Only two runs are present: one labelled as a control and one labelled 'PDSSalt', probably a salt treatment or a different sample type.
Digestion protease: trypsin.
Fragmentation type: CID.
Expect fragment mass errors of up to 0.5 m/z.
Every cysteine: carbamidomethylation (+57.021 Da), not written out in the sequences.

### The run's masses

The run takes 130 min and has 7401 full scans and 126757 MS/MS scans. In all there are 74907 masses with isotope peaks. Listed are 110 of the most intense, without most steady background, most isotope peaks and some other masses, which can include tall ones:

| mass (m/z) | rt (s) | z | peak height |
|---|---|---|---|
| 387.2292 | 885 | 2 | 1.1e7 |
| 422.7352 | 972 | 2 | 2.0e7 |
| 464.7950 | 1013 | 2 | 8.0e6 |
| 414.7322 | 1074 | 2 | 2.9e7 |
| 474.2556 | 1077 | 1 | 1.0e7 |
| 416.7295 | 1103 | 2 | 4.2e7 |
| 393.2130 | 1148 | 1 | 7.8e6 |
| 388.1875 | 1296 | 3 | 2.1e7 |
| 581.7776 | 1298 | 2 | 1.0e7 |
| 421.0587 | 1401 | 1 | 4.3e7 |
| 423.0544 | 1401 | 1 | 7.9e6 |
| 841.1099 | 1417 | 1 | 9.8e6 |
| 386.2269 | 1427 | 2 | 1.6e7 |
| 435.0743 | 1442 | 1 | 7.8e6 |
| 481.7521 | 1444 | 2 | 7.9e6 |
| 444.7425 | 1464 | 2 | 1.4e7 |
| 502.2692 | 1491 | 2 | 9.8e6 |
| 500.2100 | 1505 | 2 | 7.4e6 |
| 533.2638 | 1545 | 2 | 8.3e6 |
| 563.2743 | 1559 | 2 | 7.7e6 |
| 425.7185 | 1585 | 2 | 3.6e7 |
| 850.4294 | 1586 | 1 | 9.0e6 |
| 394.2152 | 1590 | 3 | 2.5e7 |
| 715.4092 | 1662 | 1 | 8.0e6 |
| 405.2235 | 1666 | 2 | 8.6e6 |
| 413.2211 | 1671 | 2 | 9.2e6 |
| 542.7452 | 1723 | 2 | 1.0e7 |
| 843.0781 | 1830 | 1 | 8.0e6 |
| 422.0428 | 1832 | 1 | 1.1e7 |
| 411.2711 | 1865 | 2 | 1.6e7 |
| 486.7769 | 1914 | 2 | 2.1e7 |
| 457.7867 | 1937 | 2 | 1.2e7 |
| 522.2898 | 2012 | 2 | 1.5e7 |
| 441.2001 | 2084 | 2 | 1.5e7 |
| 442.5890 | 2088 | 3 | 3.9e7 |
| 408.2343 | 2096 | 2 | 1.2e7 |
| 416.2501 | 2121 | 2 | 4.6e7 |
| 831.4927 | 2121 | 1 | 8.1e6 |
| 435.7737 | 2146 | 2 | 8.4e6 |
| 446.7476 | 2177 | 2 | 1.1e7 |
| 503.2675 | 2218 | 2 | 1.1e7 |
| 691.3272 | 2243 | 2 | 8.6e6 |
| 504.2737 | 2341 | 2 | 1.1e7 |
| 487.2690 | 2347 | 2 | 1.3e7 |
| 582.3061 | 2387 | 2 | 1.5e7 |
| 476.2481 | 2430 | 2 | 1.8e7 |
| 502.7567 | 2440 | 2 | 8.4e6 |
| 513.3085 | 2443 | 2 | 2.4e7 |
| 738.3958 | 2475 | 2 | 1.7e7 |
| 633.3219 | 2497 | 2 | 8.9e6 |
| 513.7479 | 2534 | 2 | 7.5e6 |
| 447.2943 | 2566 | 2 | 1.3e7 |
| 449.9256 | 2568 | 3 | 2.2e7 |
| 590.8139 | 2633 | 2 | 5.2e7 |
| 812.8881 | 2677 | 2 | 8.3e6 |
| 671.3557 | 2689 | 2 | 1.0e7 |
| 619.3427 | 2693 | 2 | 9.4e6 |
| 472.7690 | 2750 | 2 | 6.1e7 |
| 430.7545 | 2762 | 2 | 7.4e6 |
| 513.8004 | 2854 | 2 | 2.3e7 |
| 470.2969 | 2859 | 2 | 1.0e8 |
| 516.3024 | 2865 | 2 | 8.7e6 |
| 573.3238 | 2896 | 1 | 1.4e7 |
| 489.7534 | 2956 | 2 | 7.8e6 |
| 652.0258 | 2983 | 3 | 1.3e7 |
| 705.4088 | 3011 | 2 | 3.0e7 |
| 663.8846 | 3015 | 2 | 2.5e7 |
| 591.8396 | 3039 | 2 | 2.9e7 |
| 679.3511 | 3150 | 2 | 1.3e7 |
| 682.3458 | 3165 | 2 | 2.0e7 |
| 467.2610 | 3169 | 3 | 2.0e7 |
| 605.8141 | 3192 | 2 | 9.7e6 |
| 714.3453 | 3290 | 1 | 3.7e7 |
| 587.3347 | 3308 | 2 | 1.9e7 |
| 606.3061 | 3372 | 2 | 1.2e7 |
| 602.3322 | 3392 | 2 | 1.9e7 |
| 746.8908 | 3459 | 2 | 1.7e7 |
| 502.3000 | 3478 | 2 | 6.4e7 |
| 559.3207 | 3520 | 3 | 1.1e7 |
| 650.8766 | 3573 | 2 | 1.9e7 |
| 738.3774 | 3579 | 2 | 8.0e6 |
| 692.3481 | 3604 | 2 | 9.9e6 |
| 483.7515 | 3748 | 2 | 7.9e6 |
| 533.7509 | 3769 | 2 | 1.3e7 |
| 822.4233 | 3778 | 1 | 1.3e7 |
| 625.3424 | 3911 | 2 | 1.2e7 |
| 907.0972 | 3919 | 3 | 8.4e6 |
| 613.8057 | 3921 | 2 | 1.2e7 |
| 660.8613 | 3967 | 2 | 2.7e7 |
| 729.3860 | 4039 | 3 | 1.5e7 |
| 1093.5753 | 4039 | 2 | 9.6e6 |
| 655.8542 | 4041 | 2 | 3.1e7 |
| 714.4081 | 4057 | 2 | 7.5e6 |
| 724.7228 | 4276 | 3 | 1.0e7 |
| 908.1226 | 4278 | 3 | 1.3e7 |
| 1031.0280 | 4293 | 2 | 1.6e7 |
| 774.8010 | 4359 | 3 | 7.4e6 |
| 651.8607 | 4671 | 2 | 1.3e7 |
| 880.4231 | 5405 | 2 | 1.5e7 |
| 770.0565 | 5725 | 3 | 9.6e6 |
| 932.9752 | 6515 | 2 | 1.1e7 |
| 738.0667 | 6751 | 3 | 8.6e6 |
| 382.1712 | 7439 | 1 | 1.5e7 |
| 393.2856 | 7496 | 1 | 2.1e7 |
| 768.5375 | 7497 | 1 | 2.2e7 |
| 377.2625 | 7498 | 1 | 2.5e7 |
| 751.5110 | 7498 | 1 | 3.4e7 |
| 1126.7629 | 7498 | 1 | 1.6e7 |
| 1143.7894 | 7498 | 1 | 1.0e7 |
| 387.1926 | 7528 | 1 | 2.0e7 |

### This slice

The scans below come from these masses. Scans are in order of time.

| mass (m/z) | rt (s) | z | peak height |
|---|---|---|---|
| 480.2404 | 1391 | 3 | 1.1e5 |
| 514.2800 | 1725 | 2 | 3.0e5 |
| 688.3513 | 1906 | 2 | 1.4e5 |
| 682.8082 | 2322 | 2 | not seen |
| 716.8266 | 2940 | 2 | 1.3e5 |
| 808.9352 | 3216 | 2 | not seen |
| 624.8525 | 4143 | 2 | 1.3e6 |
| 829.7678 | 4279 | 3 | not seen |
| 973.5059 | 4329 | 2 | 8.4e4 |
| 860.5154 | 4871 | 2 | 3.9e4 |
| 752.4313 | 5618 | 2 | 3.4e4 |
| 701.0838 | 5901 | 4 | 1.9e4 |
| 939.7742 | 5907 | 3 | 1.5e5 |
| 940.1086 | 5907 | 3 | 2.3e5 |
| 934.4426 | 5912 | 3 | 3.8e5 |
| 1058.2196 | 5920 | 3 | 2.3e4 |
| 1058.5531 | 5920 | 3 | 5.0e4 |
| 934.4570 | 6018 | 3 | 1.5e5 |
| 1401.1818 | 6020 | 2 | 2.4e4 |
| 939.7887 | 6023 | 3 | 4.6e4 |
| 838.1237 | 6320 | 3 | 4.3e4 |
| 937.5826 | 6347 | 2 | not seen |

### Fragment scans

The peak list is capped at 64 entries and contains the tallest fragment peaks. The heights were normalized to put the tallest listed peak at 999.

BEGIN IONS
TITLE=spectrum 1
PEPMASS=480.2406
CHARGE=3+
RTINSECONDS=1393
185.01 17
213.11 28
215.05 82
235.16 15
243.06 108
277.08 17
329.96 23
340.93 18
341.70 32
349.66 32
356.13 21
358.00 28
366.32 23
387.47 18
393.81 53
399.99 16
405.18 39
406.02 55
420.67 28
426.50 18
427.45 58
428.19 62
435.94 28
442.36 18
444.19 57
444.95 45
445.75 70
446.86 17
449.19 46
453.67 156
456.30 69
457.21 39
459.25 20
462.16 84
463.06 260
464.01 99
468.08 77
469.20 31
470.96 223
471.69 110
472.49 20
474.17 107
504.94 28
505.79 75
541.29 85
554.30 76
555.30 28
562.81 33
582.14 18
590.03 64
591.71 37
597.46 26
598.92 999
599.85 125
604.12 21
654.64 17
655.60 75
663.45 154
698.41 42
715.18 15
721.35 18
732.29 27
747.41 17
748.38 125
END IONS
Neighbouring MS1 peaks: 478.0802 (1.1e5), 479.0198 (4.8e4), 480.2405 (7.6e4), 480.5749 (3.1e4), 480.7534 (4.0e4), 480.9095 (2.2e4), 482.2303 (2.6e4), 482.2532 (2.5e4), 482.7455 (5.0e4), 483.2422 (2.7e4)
Possible peptides: {"LEDAVAGSAHGHFK": 0.60, "none of these": 0.40}
Explained peaks: y8 2+ 420.67 | y9 2+ 456.30 | y10 2+ 505.79 | y11 2+ 541.29 | y12 2+ 598.92 | y13 2+ 663.45 | b2 243.06 | a2 or b4 2+ 215.05

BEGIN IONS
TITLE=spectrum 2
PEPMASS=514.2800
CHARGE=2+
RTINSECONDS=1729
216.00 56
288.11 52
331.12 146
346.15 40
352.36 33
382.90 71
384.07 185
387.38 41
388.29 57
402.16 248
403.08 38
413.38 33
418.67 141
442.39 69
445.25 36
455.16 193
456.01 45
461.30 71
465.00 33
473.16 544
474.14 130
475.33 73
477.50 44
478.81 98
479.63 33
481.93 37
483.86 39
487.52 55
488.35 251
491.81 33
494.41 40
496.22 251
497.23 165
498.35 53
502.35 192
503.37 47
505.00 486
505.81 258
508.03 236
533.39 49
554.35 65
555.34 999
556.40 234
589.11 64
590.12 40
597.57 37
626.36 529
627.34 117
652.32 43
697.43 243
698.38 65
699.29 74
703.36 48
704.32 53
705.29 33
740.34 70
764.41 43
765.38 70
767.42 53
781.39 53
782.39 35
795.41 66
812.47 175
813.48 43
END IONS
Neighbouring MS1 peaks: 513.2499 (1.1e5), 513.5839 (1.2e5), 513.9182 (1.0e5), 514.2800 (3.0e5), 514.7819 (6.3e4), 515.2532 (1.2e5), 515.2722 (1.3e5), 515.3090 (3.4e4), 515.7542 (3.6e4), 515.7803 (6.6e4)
Possible peptides: {"SGADAAPAVIR": 0.99}
Explained peaks: y2 288.11 | y3 387.38 | y5 555.34 | y6 626.36 | y7 697.43 | y8 812.47 | b3 216.00 | b4 331.12 | b5 402.16 | b6 473.16 | b9 740.34 | y8-NH3 795.41 | b5-H2O 384.07 | b6-H2O 455.16 | prec-H2O 2+ 505.00 | b5 iso1 403.08 | b6-H2O iso1 456.01 | b6 iso1 474.14 | y5 iso1 556.40 | y6 iso1 627.34 | y7 iso1 698.38 | y8 iso1 813.48

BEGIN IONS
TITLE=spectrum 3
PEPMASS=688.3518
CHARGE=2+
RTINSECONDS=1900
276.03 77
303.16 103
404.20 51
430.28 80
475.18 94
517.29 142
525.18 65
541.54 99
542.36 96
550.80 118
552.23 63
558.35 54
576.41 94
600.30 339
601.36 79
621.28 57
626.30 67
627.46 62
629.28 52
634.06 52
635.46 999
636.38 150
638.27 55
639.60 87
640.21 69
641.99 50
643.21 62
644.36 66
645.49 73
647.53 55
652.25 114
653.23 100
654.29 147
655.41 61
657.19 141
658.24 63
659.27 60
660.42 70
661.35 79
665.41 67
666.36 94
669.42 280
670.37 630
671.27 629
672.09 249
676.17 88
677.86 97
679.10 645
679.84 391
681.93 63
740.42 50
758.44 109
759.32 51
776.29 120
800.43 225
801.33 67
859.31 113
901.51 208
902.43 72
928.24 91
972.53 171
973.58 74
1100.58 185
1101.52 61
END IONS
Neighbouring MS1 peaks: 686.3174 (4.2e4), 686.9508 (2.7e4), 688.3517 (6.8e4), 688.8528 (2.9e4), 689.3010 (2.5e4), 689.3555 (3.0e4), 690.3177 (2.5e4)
Possible peptides: {"FQQATISPAEQR": 0.90}
Explained peaks: y2 303.16 | y5 600.30 | y7 800.43 | y8 901.51 | y9 972.53 | y10 1100.58 | y10 2+ 550.80 | b2 276.03 | b3 404.20 | b4 475.18 | b5 576.41 | b7 776.29 | y6-H2O 669.42 | y6-NH3 670.37 | b5-H2O 558.35 | b7-H2O 758.44 | a6 661.35 | prec-H2O 2+ 679.10 | y5 iso1 601.36 | y7 iso1 801.33 | y8 iso1 902.43 | y9 iso1 973.58 | y10 iso1 1101.52

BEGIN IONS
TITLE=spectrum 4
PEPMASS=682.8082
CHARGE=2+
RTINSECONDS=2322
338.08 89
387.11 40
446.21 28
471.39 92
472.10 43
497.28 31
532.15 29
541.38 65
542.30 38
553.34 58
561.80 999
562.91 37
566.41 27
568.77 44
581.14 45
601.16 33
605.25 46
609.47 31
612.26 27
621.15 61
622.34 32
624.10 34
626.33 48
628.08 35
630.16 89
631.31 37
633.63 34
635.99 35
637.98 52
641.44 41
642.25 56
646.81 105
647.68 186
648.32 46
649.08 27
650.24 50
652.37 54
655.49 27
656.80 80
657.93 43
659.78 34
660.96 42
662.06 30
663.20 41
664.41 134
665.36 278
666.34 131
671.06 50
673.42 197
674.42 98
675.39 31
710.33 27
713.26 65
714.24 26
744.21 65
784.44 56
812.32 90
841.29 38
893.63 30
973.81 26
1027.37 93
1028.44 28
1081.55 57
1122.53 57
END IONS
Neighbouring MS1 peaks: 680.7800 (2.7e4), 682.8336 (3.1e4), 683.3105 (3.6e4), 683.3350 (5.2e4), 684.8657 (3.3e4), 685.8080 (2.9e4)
Possible peptides: {"APDPAEYPADYR": 0.99}
Explained peaks: y2 338.08 | y5 621.15 | y9 1081.55 | y11 2+ 647.68 | b6 581.14 | b7 744.21 | b8 841.29 | b10 1027.37 | y5 iso1 622.34 | b10 iso1 1028.44

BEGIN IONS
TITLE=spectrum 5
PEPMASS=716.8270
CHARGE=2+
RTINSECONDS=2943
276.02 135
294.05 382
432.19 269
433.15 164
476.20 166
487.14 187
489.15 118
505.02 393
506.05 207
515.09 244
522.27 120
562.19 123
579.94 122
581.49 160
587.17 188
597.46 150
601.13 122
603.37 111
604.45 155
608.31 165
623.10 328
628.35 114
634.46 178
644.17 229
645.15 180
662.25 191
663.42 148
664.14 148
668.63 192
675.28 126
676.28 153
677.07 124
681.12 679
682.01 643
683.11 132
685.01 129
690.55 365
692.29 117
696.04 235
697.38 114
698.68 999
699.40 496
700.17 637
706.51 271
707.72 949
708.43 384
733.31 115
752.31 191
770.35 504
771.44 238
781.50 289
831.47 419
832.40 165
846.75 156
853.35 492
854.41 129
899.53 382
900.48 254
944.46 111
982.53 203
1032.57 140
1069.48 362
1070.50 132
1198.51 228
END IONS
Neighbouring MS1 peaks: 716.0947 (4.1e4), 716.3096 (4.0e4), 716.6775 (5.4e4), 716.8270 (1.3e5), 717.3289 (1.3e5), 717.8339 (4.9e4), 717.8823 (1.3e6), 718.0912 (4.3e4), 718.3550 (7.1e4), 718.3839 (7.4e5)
Possible peptides: {"FSESETEFSELK": 0.99}
Explained peaks: y4 476.20 | y5 623.10 | y6 752.31 | y7 853.35 | y8 982.53 | y9 1069.48 | y10 1198.51 | b6 681.12 | b5-H2O 562.19 | prec-H2O 2+ 707.72 | y7 iso1 854.41 | y9 iso1 1070.50

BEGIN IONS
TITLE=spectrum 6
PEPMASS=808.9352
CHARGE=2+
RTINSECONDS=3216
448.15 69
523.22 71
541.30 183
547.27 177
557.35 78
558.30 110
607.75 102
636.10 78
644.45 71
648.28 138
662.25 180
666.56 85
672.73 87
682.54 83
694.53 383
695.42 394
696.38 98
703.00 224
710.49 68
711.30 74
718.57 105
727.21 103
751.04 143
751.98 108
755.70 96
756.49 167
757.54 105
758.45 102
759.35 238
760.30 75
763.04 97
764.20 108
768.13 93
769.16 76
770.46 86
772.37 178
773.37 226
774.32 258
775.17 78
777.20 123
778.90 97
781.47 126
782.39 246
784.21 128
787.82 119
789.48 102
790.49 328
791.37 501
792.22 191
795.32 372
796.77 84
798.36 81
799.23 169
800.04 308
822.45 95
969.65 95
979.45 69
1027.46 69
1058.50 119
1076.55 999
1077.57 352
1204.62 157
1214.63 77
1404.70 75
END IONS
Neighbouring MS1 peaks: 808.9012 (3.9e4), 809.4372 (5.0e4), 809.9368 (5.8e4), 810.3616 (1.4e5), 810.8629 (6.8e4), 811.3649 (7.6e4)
Possible peptides: {"LVAEQPAIFTGSEVR": 0.99}
Explained peaks: y5 547.27 | y6 648.28 | y7 795.32 | y9 979.45 | y10 1076.55 | y11 1204.62 | y13 1404.70 | y13 2+ 703.00 | b5 541.30 | b8 822.45 | b9 969.65 | b12 1214.63 | y10-H2O 1058.50 | b5-H2O 523.22 | prec-H2O 2+ 800.04 | y10 iso1 1077.57

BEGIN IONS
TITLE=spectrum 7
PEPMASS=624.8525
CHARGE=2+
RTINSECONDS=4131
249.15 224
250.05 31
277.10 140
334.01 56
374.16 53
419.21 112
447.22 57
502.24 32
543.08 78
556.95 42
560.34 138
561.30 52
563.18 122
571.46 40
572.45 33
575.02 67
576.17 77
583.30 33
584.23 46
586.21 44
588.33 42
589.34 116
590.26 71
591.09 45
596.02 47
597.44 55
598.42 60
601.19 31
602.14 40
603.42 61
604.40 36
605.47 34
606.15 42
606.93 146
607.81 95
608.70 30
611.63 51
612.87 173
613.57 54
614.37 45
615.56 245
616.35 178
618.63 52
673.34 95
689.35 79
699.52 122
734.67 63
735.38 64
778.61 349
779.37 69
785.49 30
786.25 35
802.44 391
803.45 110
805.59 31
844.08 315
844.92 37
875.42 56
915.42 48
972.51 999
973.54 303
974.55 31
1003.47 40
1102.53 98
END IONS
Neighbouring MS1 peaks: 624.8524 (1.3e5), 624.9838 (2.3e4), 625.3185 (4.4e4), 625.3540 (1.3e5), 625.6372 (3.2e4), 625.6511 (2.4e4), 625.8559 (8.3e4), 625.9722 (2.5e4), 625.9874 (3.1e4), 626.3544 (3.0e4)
Possible peptides: {"YIGIELWQVK": 0.99}
Explained peaks: y3 374.16 | y4 560.34 | y5 673.34 | y6 802.44 | y7 915.42 | y8 972.51 | b2 277.10 | b4 447.22 | b5 576.17 | b6 689.35 | b7 875.42 | b8 1003.47 | b9 1102.53 | a2 249.15 | a4 419.21 | prec-H2O 2+ 615.56 | y4 iso1 561.30 | y6 iso1 803.45 | y8 iso1 973.54

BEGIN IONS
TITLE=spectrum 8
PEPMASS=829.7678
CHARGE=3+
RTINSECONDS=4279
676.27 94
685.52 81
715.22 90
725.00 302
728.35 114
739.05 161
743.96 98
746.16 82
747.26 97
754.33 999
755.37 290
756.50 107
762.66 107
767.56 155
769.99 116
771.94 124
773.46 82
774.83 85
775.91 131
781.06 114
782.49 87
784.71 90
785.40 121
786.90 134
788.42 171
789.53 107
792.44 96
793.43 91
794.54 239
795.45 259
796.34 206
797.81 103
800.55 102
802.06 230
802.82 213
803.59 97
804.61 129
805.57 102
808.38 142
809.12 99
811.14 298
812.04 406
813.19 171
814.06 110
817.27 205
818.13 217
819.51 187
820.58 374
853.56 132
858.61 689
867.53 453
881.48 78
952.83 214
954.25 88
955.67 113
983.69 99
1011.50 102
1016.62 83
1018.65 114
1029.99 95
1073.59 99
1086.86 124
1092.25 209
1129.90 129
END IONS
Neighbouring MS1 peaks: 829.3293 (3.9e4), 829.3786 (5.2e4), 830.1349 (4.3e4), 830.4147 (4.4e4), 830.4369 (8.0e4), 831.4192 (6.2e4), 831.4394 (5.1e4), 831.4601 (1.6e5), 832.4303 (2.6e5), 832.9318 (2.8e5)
Possible peptides: {"WLEAGDKPIYVGFGSLPVQDPAK": 0.90}
Explained peaks: y7 754.33 | y8 867.53 | y10 1011.50 | b13 2+ 739.05 | b14 2+ 767.56 | b15 2+ 811.14 | b16-H2O 2+ 858.61 | y7 iso1 755.37

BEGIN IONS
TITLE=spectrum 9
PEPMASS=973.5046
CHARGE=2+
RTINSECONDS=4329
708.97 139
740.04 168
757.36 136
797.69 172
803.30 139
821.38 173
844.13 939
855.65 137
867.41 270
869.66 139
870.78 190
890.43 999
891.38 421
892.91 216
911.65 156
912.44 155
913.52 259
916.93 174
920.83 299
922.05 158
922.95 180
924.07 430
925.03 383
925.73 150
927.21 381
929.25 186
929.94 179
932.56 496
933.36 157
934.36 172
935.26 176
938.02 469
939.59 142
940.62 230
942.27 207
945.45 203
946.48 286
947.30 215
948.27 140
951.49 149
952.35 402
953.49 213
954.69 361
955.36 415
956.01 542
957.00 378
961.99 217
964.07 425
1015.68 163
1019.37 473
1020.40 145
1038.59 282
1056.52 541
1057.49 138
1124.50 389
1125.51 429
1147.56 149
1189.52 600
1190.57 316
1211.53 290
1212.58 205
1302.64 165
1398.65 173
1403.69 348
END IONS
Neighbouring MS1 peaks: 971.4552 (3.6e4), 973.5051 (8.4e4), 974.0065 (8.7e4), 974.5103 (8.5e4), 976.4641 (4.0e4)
Possible peptides: {"VCPSVTLGLEPGEAFTIR": 0.90}
Explained peaks: y8 890.43 | y9 1019.37 | y11 1189.52 | y12 1302.64 | y13 1403.69 | y16 2+ 844.13 | y17 2+ 924.07 | b7 757.36 | b10 1056.52 | y8 iso1 891.38 | y9 iso1 1020.40 | b10 iso1 1057.49 | y11 iso1 1190.57

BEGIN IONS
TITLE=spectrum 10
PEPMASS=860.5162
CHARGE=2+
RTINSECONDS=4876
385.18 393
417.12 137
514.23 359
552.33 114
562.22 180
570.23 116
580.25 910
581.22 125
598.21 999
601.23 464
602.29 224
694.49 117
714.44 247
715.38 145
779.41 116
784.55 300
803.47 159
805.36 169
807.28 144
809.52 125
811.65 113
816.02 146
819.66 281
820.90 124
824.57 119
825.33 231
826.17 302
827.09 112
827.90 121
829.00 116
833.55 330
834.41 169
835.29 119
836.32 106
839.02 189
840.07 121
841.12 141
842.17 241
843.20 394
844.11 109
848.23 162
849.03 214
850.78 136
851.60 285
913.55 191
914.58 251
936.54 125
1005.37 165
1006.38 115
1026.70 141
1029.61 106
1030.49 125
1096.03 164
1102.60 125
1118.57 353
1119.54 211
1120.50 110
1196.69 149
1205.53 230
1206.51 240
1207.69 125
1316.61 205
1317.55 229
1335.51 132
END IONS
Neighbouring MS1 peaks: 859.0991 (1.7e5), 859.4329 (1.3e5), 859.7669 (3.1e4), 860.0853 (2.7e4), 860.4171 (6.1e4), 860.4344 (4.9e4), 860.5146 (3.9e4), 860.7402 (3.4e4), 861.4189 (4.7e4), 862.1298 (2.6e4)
Possible peptides: {"LPAELGLLEPSLQVLK": 0.45, "none of these": 0.55}
Explained peaks: y7 784.55 | y8 913.55 | y9 1026.70 | y9 2+ 514.23 | y11 1196.69 | b7 694.49 | b9 936.54 | b11-H2O 1102.60 | prec-H2O 2+ 851.60

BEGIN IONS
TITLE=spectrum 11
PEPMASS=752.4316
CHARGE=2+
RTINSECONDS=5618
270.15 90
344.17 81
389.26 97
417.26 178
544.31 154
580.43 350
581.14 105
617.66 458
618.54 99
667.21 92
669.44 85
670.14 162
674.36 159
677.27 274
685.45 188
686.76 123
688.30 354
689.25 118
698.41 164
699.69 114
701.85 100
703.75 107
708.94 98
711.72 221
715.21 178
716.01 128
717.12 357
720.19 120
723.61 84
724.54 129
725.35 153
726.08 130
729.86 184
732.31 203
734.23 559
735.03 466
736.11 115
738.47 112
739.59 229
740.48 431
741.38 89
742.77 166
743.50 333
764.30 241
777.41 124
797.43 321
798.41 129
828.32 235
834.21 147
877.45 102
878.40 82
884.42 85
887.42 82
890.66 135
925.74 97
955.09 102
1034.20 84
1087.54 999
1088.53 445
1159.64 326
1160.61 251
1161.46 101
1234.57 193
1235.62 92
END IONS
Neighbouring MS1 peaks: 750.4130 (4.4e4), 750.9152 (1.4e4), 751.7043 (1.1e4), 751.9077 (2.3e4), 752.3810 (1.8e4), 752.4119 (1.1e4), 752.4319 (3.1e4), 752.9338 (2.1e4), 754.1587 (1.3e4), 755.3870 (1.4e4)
Possible peptides: {"GVIFPIIFEALER": 0.99}
Explained peaks: y6 764.30 | y7 877.45 | y9 1087.54 | y9 2+ 544.31 | y10 1234.57 | y10 2+ 617.66 | y11 2+ 674.36 | b3 270.15 | b7 740.48 | b8 887.42 | a4 389.26 | y3 or b4 417.26 | prec-H2O 2+ 743.50 | b7 iso1 741.38 | y9 iso1 1088.53 | y10 iso1 1235.62

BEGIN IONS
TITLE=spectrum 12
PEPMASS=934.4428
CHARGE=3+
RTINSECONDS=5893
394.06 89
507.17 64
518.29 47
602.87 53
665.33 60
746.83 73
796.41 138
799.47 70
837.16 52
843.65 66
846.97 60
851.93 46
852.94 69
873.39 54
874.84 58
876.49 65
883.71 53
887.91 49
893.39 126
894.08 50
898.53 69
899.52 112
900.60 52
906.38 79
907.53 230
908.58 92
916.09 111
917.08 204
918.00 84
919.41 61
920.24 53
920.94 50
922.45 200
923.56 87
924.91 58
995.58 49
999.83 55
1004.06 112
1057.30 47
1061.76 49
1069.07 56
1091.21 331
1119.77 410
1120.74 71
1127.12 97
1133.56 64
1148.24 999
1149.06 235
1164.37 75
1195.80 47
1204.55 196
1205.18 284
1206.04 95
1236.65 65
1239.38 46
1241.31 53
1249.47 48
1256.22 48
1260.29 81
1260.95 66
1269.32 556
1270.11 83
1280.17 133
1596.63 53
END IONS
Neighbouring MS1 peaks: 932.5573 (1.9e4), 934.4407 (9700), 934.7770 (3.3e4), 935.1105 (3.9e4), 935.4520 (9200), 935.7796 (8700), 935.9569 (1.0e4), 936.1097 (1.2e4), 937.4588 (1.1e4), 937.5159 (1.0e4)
Possible peptides: {"TYELGGPDIYTVHDLAEMMFETIR": 0.99}
Explained peaks: y4 518.29 | y5 665.33 | y14 2+ 846.97 | y18 2+ 1091.21 | y19 2+ 1119.77 | y20 2+ 1148.24 | y21 2+ 1204.55 | y22 2+ 1269.32 | b3 394.06 | b4 507.17 | b16 2+ 873.39 | b19 2+ 1069.07 | y22-H2O 2+ 1260.29 | b20-H2O 2+ 1133.56 | y6 or y13 2+ 796.41

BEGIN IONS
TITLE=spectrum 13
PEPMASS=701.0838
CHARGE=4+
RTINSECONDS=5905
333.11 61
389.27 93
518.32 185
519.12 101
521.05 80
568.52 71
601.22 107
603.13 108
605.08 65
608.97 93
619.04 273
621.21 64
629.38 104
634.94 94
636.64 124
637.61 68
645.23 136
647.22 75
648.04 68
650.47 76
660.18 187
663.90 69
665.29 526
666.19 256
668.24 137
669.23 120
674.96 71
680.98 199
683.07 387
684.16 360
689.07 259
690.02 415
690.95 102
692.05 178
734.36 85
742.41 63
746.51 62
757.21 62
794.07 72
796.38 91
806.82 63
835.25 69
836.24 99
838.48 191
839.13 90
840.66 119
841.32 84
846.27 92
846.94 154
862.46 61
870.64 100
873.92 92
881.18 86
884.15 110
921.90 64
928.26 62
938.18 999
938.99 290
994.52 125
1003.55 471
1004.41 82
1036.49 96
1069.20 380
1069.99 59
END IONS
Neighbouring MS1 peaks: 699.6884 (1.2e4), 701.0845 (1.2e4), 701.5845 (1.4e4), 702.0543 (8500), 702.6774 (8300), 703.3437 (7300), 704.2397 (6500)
The same neutral mass as scan 12, at another charge and at about the same time. The peaks in common include that scan's b19 2+, y4, y5 and y14 2+.
Possible peptides: {"TYELGGPDIYTVHDLAEMMFETIR": 0.90}
Explained peaks: y3 389.27 | y4 518.32 | y5 665.29 | y5 2+ 333.11 | y6 796.38 | y14 2+ 846.94 | b6 621.21 | b16 2+ 873.92 | b17 2+ 938.18 | b18 2+ 1003.55 | b19 2+ 1069.20 | b18-H2O 2+ 994.52 | y5 iso1 666.19

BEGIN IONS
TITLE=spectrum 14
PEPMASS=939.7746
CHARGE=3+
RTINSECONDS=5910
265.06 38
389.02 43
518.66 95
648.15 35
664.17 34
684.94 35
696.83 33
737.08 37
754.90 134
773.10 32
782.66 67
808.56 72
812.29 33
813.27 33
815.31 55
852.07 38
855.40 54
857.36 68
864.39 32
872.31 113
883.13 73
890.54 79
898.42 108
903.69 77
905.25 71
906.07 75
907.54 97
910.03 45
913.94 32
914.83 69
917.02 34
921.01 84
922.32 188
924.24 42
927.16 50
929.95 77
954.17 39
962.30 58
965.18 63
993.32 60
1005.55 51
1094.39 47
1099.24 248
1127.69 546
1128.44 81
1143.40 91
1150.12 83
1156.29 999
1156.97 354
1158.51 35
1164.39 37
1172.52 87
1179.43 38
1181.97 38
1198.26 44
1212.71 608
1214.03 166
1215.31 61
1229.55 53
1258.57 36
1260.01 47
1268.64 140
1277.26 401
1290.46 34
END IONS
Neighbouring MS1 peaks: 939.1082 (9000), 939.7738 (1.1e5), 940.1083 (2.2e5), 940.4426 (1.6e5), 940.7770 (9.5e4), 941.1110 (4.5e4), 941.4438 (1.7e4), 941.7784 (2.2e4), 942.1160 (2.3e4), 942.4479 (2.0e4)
Relative to scan 12, the neutral mass is about 16.00 Da heavier. Shifted by that mass, divided by the ion's charge: scan 12's y18 2+ to 1099.24, y19 2+ to 1127.69, y20 2+ to 1156.29, y21 2+ to 1212.71, y22 2+ to 1277.26.
Possible peptides: {"TYELGGPDIYTVHDLAEMM(+15.99)FETIR": 0.70, "TYELGGPDIYTVHDLAEM(+15.99)MFETIR": 0.30}
Explained peaks (top candidate): y6 812.29 | y9 1143.40 | y12 2+ 754.90 | y18 2+ 1099.24 | y19 2+ 1127.69 | y20 2+ 1156.29 | y21 2+ 1212.71 | y22 2+ 1277.26 | b2 265.06 | b21 2+ 1215.31 | b8-H2O 815.31

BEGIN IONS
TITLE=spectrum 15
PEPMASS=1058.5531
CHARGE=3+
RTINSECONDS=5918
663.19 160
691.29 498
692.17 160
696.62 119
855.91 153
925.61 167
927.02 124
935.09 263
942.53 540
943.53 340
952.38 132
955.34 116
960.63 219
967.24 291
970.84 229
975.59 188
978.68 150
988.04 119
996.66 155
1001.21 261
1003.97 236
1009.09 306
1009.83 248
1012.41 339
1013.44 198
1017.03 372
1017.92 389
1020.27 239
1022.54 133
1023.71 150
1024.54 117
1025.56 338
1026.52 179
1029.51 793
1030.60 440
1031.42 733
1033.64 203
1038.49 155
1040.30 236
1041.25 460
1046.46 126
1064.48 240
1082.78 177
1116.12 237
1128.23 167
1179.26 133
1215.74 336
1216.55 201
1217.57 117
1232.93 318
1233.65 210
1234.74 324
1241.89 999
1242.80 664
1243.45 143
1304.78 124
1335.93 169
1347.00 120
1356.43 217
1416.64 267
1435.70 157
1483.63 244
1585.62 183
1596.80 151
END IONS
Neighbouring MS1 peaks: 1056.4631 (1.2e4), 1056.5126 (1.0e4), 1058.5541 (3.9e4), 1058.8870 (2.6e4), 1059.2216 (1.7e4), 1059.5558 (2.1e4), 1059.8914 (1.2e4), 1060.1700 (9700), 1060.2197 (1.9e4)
Possible peptides: {"VESEFVPLYSTYGIGLTTWSPLASGVLTGK isolated at M+1": 0.60, "none of these": 0.40}
Explained peaks: y10 942.53 | y11 1029.51 | y12 1215.74 | y24 2+ 1241.89 | b6 691.29 | b9 1064.48 | b14 1585.62 | b20 2+ 1116.12 | b9-H2O 1046.46 | b6 iso1 692.17 | y10 iso1 943.53 | y11 iso1 1030.60 | y12 iso1 1216.55

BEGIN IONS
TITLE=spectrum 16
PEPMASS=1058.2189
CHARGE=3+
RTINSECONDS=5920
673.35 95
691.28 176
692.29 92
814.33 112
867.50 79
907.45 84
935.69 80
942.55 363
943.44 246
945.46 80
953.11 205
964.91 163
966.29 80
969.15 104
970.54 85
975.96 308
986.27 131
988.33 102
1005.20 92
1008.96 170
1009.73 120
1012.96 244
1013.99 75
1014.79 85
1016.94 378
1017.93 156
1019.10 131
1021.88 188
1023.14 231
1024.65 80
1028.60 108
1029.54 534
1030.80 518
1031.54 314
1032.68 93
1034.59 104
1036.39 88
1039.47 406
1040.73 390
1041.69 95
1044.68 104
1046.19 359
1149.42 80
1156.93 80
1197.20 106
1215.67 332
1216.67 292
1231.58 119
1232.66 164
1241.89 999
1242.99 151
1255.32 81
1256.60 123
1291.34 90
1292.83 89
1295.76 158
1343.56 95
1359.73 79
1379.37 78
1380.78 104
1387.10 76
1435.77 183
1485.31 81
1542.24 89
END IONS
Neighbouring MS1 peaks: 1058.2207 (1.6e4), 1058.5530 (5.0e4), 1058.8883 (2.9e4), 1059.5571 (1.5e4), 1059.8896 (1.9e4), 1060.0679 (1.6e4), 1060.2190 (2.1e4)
Possible peptides: {"VESEFVPLYSTYGIGLTTWSPLASGVLTGK": 0.60, "none of these": 0.40}
Explained peaks: y10 942.55 | y11 1029.54 | y12 1215.67 | y24 2+ 1241.89 | b6 691.28 | b23 2+ 1256.60 | b28 2+ 1485.31 | b6-H2O 673.35 | b18-H2O 2+ 970.54 | y25 2+ or b24-H2O 2+ 1291.34 | b6 iso1 692.29 | y10 iso1 943.44 | y12 iso1 1216.67

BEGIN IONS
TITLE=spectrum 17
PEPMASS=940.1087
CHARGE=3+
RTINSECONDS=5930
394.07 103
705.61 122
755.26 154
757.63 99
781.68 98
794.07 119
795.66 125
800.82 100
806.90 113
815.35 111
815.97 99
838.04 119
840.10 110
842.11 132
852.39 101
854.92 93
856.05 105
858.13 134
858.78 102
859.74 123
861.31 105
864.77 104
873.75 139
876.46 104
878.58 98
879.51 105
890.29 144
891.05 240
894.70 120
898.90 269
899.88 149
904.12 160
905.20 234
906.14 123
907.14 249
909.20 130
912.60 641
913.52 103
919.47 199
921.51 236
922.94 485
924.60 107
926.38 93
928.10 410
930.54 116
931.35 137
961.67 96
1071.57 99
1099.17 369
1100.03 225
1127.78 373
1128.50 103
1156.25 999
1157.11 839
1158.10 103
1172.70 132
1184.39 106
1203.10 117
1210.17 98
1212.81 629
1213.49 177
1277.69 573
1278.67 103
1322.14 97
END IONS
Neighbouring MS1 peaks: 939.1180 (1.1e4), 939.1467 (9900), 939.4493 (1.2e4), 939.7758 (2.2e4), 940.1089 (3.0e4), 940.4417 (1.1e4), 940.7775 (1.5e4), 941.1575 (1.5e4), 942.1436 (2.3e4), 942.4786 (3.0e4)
Possible peptides: {"TYELGGPDIYTVHDLAEMM(+15.99)FETIR isolated at M+1": 0.45, "TYELGGPDIYTVHDLAEM(+15.99)MFETIR isolated at M+1": 0.40, "none of these": 0.15}
Explained peaks (top candidate): y14 2+ 854.92 | y18 2+ 1099.17 | y19 2+ 1127.78 | y20 2+ 1156.25 | y21 2+ 1212.81 | b3 394.07 | b14 2+ 781.68 | b15 2+ 838.04 | b16 2+ 873.75 | b23 2+ 1322.14 | y7-NH3 926.38 | b8-H2O 815.35

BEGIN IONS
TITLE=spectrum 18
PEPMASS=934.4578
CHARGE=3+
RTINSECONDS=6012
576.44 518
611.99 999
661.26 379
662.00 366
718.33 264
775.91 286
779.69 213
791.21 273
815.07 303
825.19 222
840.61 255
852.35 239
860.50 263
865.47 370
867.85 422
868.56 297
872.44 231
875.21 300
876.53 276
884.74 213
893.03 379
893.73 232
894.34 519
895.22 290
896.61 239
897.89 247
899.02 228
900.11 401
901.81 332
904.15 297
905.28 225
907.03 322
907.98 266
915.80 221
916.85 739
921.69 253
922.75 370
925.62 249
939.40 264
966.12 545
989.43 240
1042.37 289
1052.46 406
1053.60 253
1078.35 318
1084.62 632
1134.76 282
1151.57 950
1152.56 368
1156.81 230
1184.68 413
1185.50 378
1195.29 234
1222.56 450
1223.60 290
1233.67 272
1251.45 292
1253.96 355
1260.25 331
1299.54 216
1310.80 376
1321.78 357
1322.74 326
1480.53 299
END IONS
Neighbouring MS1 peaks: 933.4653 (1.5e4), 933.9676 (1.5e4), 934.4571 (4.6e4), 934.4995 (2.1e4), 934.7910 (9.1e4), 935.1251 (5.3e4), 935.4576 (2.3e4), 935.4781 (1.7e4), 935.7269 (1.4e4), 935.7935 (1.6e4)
Possible peptides: {"VALQSPDVELVAVNDPFITTDYMTY": 0.90}
Explained peaks: y7 894.34 | y10 1251.45 | y12 1480.53 | b9 939.40 | b10 1052.46 | b11 1151.57 | b12 1222.56 | b12 2+ 611.99 | b13 1321.78 | b13 2+ 661.26 | b14 2+ 718.33 | b15 2+ 775.91 | b17 2+ 897.89 | b23 2+ 1260.25 | b24 2+ 1310.80 | y8-H2O 989.43 | y7 iso1 895.22 | b10 iso1 1053.60 | b11 iso1 1152.56 | b12 iso1 1223.60 | b13 iso1 1322.74

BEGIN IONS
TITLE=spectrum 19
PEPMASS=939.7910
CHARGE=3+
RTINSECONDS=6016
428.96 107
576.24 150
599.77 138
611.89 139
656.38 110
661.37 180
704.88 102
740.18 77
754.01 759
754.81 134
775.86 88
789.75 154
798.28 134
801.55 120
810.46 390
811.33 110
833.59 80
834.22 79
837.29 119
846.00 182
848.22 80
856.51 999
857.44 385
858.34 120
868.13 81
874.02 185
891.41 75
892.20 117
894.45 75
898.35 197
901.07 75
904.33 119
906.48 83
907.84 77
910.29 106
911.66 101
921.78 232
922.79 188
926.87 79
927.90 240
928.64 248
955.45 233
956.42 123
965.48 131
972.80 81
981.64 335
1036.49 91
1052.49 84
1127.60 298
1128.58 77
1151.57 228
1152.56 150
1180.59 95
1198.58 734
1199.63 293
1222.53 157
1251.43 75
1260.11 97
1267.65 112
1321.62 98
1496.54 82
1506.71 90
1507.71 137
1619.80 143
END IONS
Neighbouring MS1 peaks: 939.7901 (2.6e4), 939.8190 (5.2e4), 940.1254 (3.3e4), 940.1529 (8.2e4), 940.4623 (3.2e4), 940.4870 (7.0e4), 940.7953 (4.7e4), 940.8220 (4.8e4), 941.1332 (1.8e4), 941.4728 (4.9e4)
Compared with scan 18, the neutral mass is about 16.00 Da heavier. Recurring here: scan 18's b10, b11, b12, b12 2+, b13, b13 2+, b15 2+ and b17 2+. Moved by the same mass: that scan's y7 to 910.29, y10 to 1267.65, y12 to 1496.54.
Possible peptides: {"VALQSPDVELVAVNDPFITTDYM(+15.99)TY": 0.90}
Explained peaks: y7 910.29 | y10 1267.65 | y12 1496.54 | b8 810.46 | b10 1052.49 | b11 1151.57 | b12 1222.53 | b12 2+ 611.89 | b13 1321.62 | b13 2+ 661.37 | b15 2+ 775.86 | b17 2+ 898.35 | b8 iso1 811.33 | b11 iso1 1152.56

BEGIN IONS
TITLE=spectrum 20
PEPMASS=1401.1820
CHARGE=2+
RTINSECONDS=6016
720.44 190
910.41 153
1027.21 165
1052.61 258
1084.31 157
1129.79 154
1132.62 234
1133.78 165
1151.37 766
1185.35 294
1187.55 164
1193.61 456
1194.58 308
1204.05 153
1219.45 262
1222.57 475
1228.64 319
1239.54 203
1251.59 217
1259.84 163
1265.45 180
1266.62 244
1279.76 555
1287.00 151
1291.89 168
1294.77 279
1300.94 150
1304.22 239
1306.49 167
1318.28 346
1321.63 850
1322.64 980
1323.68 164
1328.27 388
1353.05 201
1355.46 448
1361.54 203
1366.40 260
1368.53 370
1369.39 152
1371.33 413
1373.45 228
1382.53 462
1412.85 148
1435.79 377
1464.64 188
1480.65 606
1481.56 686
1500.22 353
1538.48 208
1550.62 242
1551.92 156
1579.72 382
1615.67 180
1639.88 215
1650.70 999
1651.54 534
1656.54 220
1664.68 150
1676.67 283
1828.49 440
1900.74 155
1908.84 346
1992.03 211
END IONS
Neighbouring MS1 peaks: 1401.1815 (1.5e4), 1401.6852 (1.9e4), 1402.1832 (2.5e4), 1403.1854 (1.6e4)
The same neutral mass as scan 18, in a different charge state and at about the same time. The peaks in common include that scan's b10, b11, b12, b13, y10 and y12.
Possible peptides: {"VALQSPDVELVAVNDPFITTDYMTY": 0.90}
Explained peaks: y10 1251.59 | y11 1366.40 | y12 1480.65 | y13 1579.72 | y14 1650.70 | b10 1052.61 | b11 1151.37 | b12 1222.57 | b13 1321.63 | b14 1435.79 | b15 1550.62 | y17 or b19-NH3 1992.03 | y12 iso1 1481.56 | y14 iso1 1651.54

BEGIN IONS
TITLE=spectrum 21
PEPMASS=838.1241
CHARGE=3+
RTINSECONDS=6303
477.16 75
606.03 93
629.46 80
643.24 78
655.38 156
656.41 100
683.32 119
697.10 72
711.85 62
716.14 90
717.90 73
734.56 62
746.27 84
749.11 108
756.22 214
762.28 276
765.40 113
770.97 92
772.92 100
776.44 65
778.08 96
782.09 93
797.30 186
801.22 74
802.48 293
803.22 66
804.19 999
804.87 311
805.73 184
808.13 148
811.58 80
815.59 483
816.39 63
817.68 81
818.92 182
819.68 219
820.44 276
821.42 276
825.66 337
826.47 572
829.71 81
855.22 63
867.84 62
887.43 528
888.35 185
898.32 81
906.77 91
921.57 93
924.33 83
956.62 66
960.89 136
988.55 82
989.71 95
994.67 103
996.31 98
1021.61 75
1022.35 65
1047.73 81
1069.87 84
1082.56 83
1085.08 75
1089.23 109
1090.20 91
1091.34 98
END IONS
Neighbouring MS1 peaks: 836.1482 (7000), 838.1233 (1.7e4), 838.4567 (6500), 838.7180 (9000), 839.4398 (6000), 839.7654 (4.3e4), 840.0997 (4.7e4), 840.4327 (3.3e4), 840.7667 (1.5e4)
Possible peptides: {"ILLEDVTPVVMVLTTPLAEAACR isolated at M+1": 0.35, "LLLEDVTPVVMVLTTPLAEAACR isolated at M+1": 0.35, "none of these": 0.30}
Explained peaks (top candidate): y4 477.16 | y8 887.43 | y9 988.55 | y15 2+ 815.59 | b6 683.32 | b13 2+ 711.85 | b15-H2O 2+ 804.19 | b11 2+ or y5 606.03 | b12 2+ or a6 655.38 | b21 2+ or y10 1089.23 | y8 iso1 888.35

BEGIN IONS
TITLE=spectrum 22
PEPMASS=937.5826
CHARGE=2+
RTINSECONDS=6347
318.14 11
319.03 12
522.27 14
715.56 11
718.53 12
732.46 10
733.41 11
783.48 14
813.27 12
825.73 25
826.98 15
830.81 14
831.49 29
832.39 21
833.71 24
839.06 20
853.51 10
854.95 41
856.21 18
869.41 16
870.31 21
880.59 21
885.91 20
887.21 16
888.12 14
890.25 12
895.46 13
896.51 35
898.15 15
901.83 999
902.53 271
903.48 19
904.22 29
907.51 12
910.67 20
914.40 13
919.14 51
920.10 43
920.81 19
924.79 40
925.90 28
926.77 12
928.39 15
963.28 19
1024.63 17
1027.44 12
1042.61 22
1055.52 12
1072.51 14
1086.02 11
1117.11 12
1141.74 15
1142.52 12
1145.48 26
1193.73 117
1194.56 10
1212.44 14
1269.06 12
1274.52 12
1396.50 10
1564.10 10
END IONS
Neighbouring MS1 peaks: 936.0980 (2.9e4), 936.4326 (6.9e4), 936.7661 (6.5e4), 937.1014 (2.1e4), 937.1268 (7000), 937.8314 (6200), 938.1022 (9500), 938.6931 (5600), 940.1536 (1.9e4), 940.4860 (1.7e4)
Possible peptides: {"SLAVIGLFGLAVPILVYK isolated at M+1": 0.90}
Explained peaks: y7 831.49 | y8 902.53 | b11 1042.61 | y8 iso1 903.48

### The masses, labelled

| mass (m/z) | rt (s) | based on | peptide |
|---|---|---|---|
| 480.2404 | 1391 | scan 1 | LEDAVAGSAHGHFK (uncertain) |
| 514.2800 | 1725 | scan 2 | SGADAAPAVIR |
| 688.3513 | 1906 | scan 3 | FQQATISPAEQR |
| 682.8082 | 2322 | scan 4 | APDPAEYPADYR |
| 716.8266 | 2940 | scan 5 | FSESETEFSELK |
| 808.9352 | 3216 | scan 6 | LVAEQPAIFTGSEVR |
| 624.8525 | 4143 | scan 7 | YIGIELWQVK |
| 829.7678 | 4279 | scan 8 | WLEAGDKPIYVGFGSLPVQDPAK |
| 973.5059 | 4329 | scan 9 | VCPSVTLGLEPGEAFTIR |
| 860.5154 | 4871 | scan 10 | LPAELGLLEPSLQVLK (only a guess) |
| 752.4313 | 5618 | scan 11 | GVIFPIIFEALER |
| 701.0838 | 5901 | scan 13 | TYELGGPDIYTVHDLAEMMFETIR |
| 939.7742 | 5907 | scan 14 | TYELGGPDIYTVHDLAEMM(+15.99)FETIR (site uncertain) |
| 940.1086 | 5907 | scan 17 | TYELGGPDIYTVHDLAEMM(+15.99)FETIR isolated at M+1 (only a guess) |
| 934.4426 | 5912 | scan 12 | TYELGGPDIYTVHDLAEMMFETIR |
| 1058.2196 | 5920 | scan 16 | VESEFVPLYSTYGIGLTTWSPLASGVLTGK (uncertain) |
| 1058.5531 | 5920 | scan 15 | VESEFVPLYSTYGIGLTTWSPLASGVLTGK isolated at M+1 (uncertain) |
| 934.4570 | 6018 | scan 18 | VALQSPDVELVAVNDPFITTDYMTY |
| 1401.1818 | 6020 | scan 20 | VALQSPDVELVAVNDPFITTDYMTY |
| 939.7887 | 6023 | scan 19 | VALQSPDVELVAVNDPFITTDYM(+15.99)TY |
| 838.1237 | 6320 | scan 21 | ILLEDVTPVVMVLTTPLAEAACR isolated at M+1 (only a guess) |
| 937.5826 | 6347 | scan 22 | SLAVIGLFGLAVPILVYK isolated at M+1 |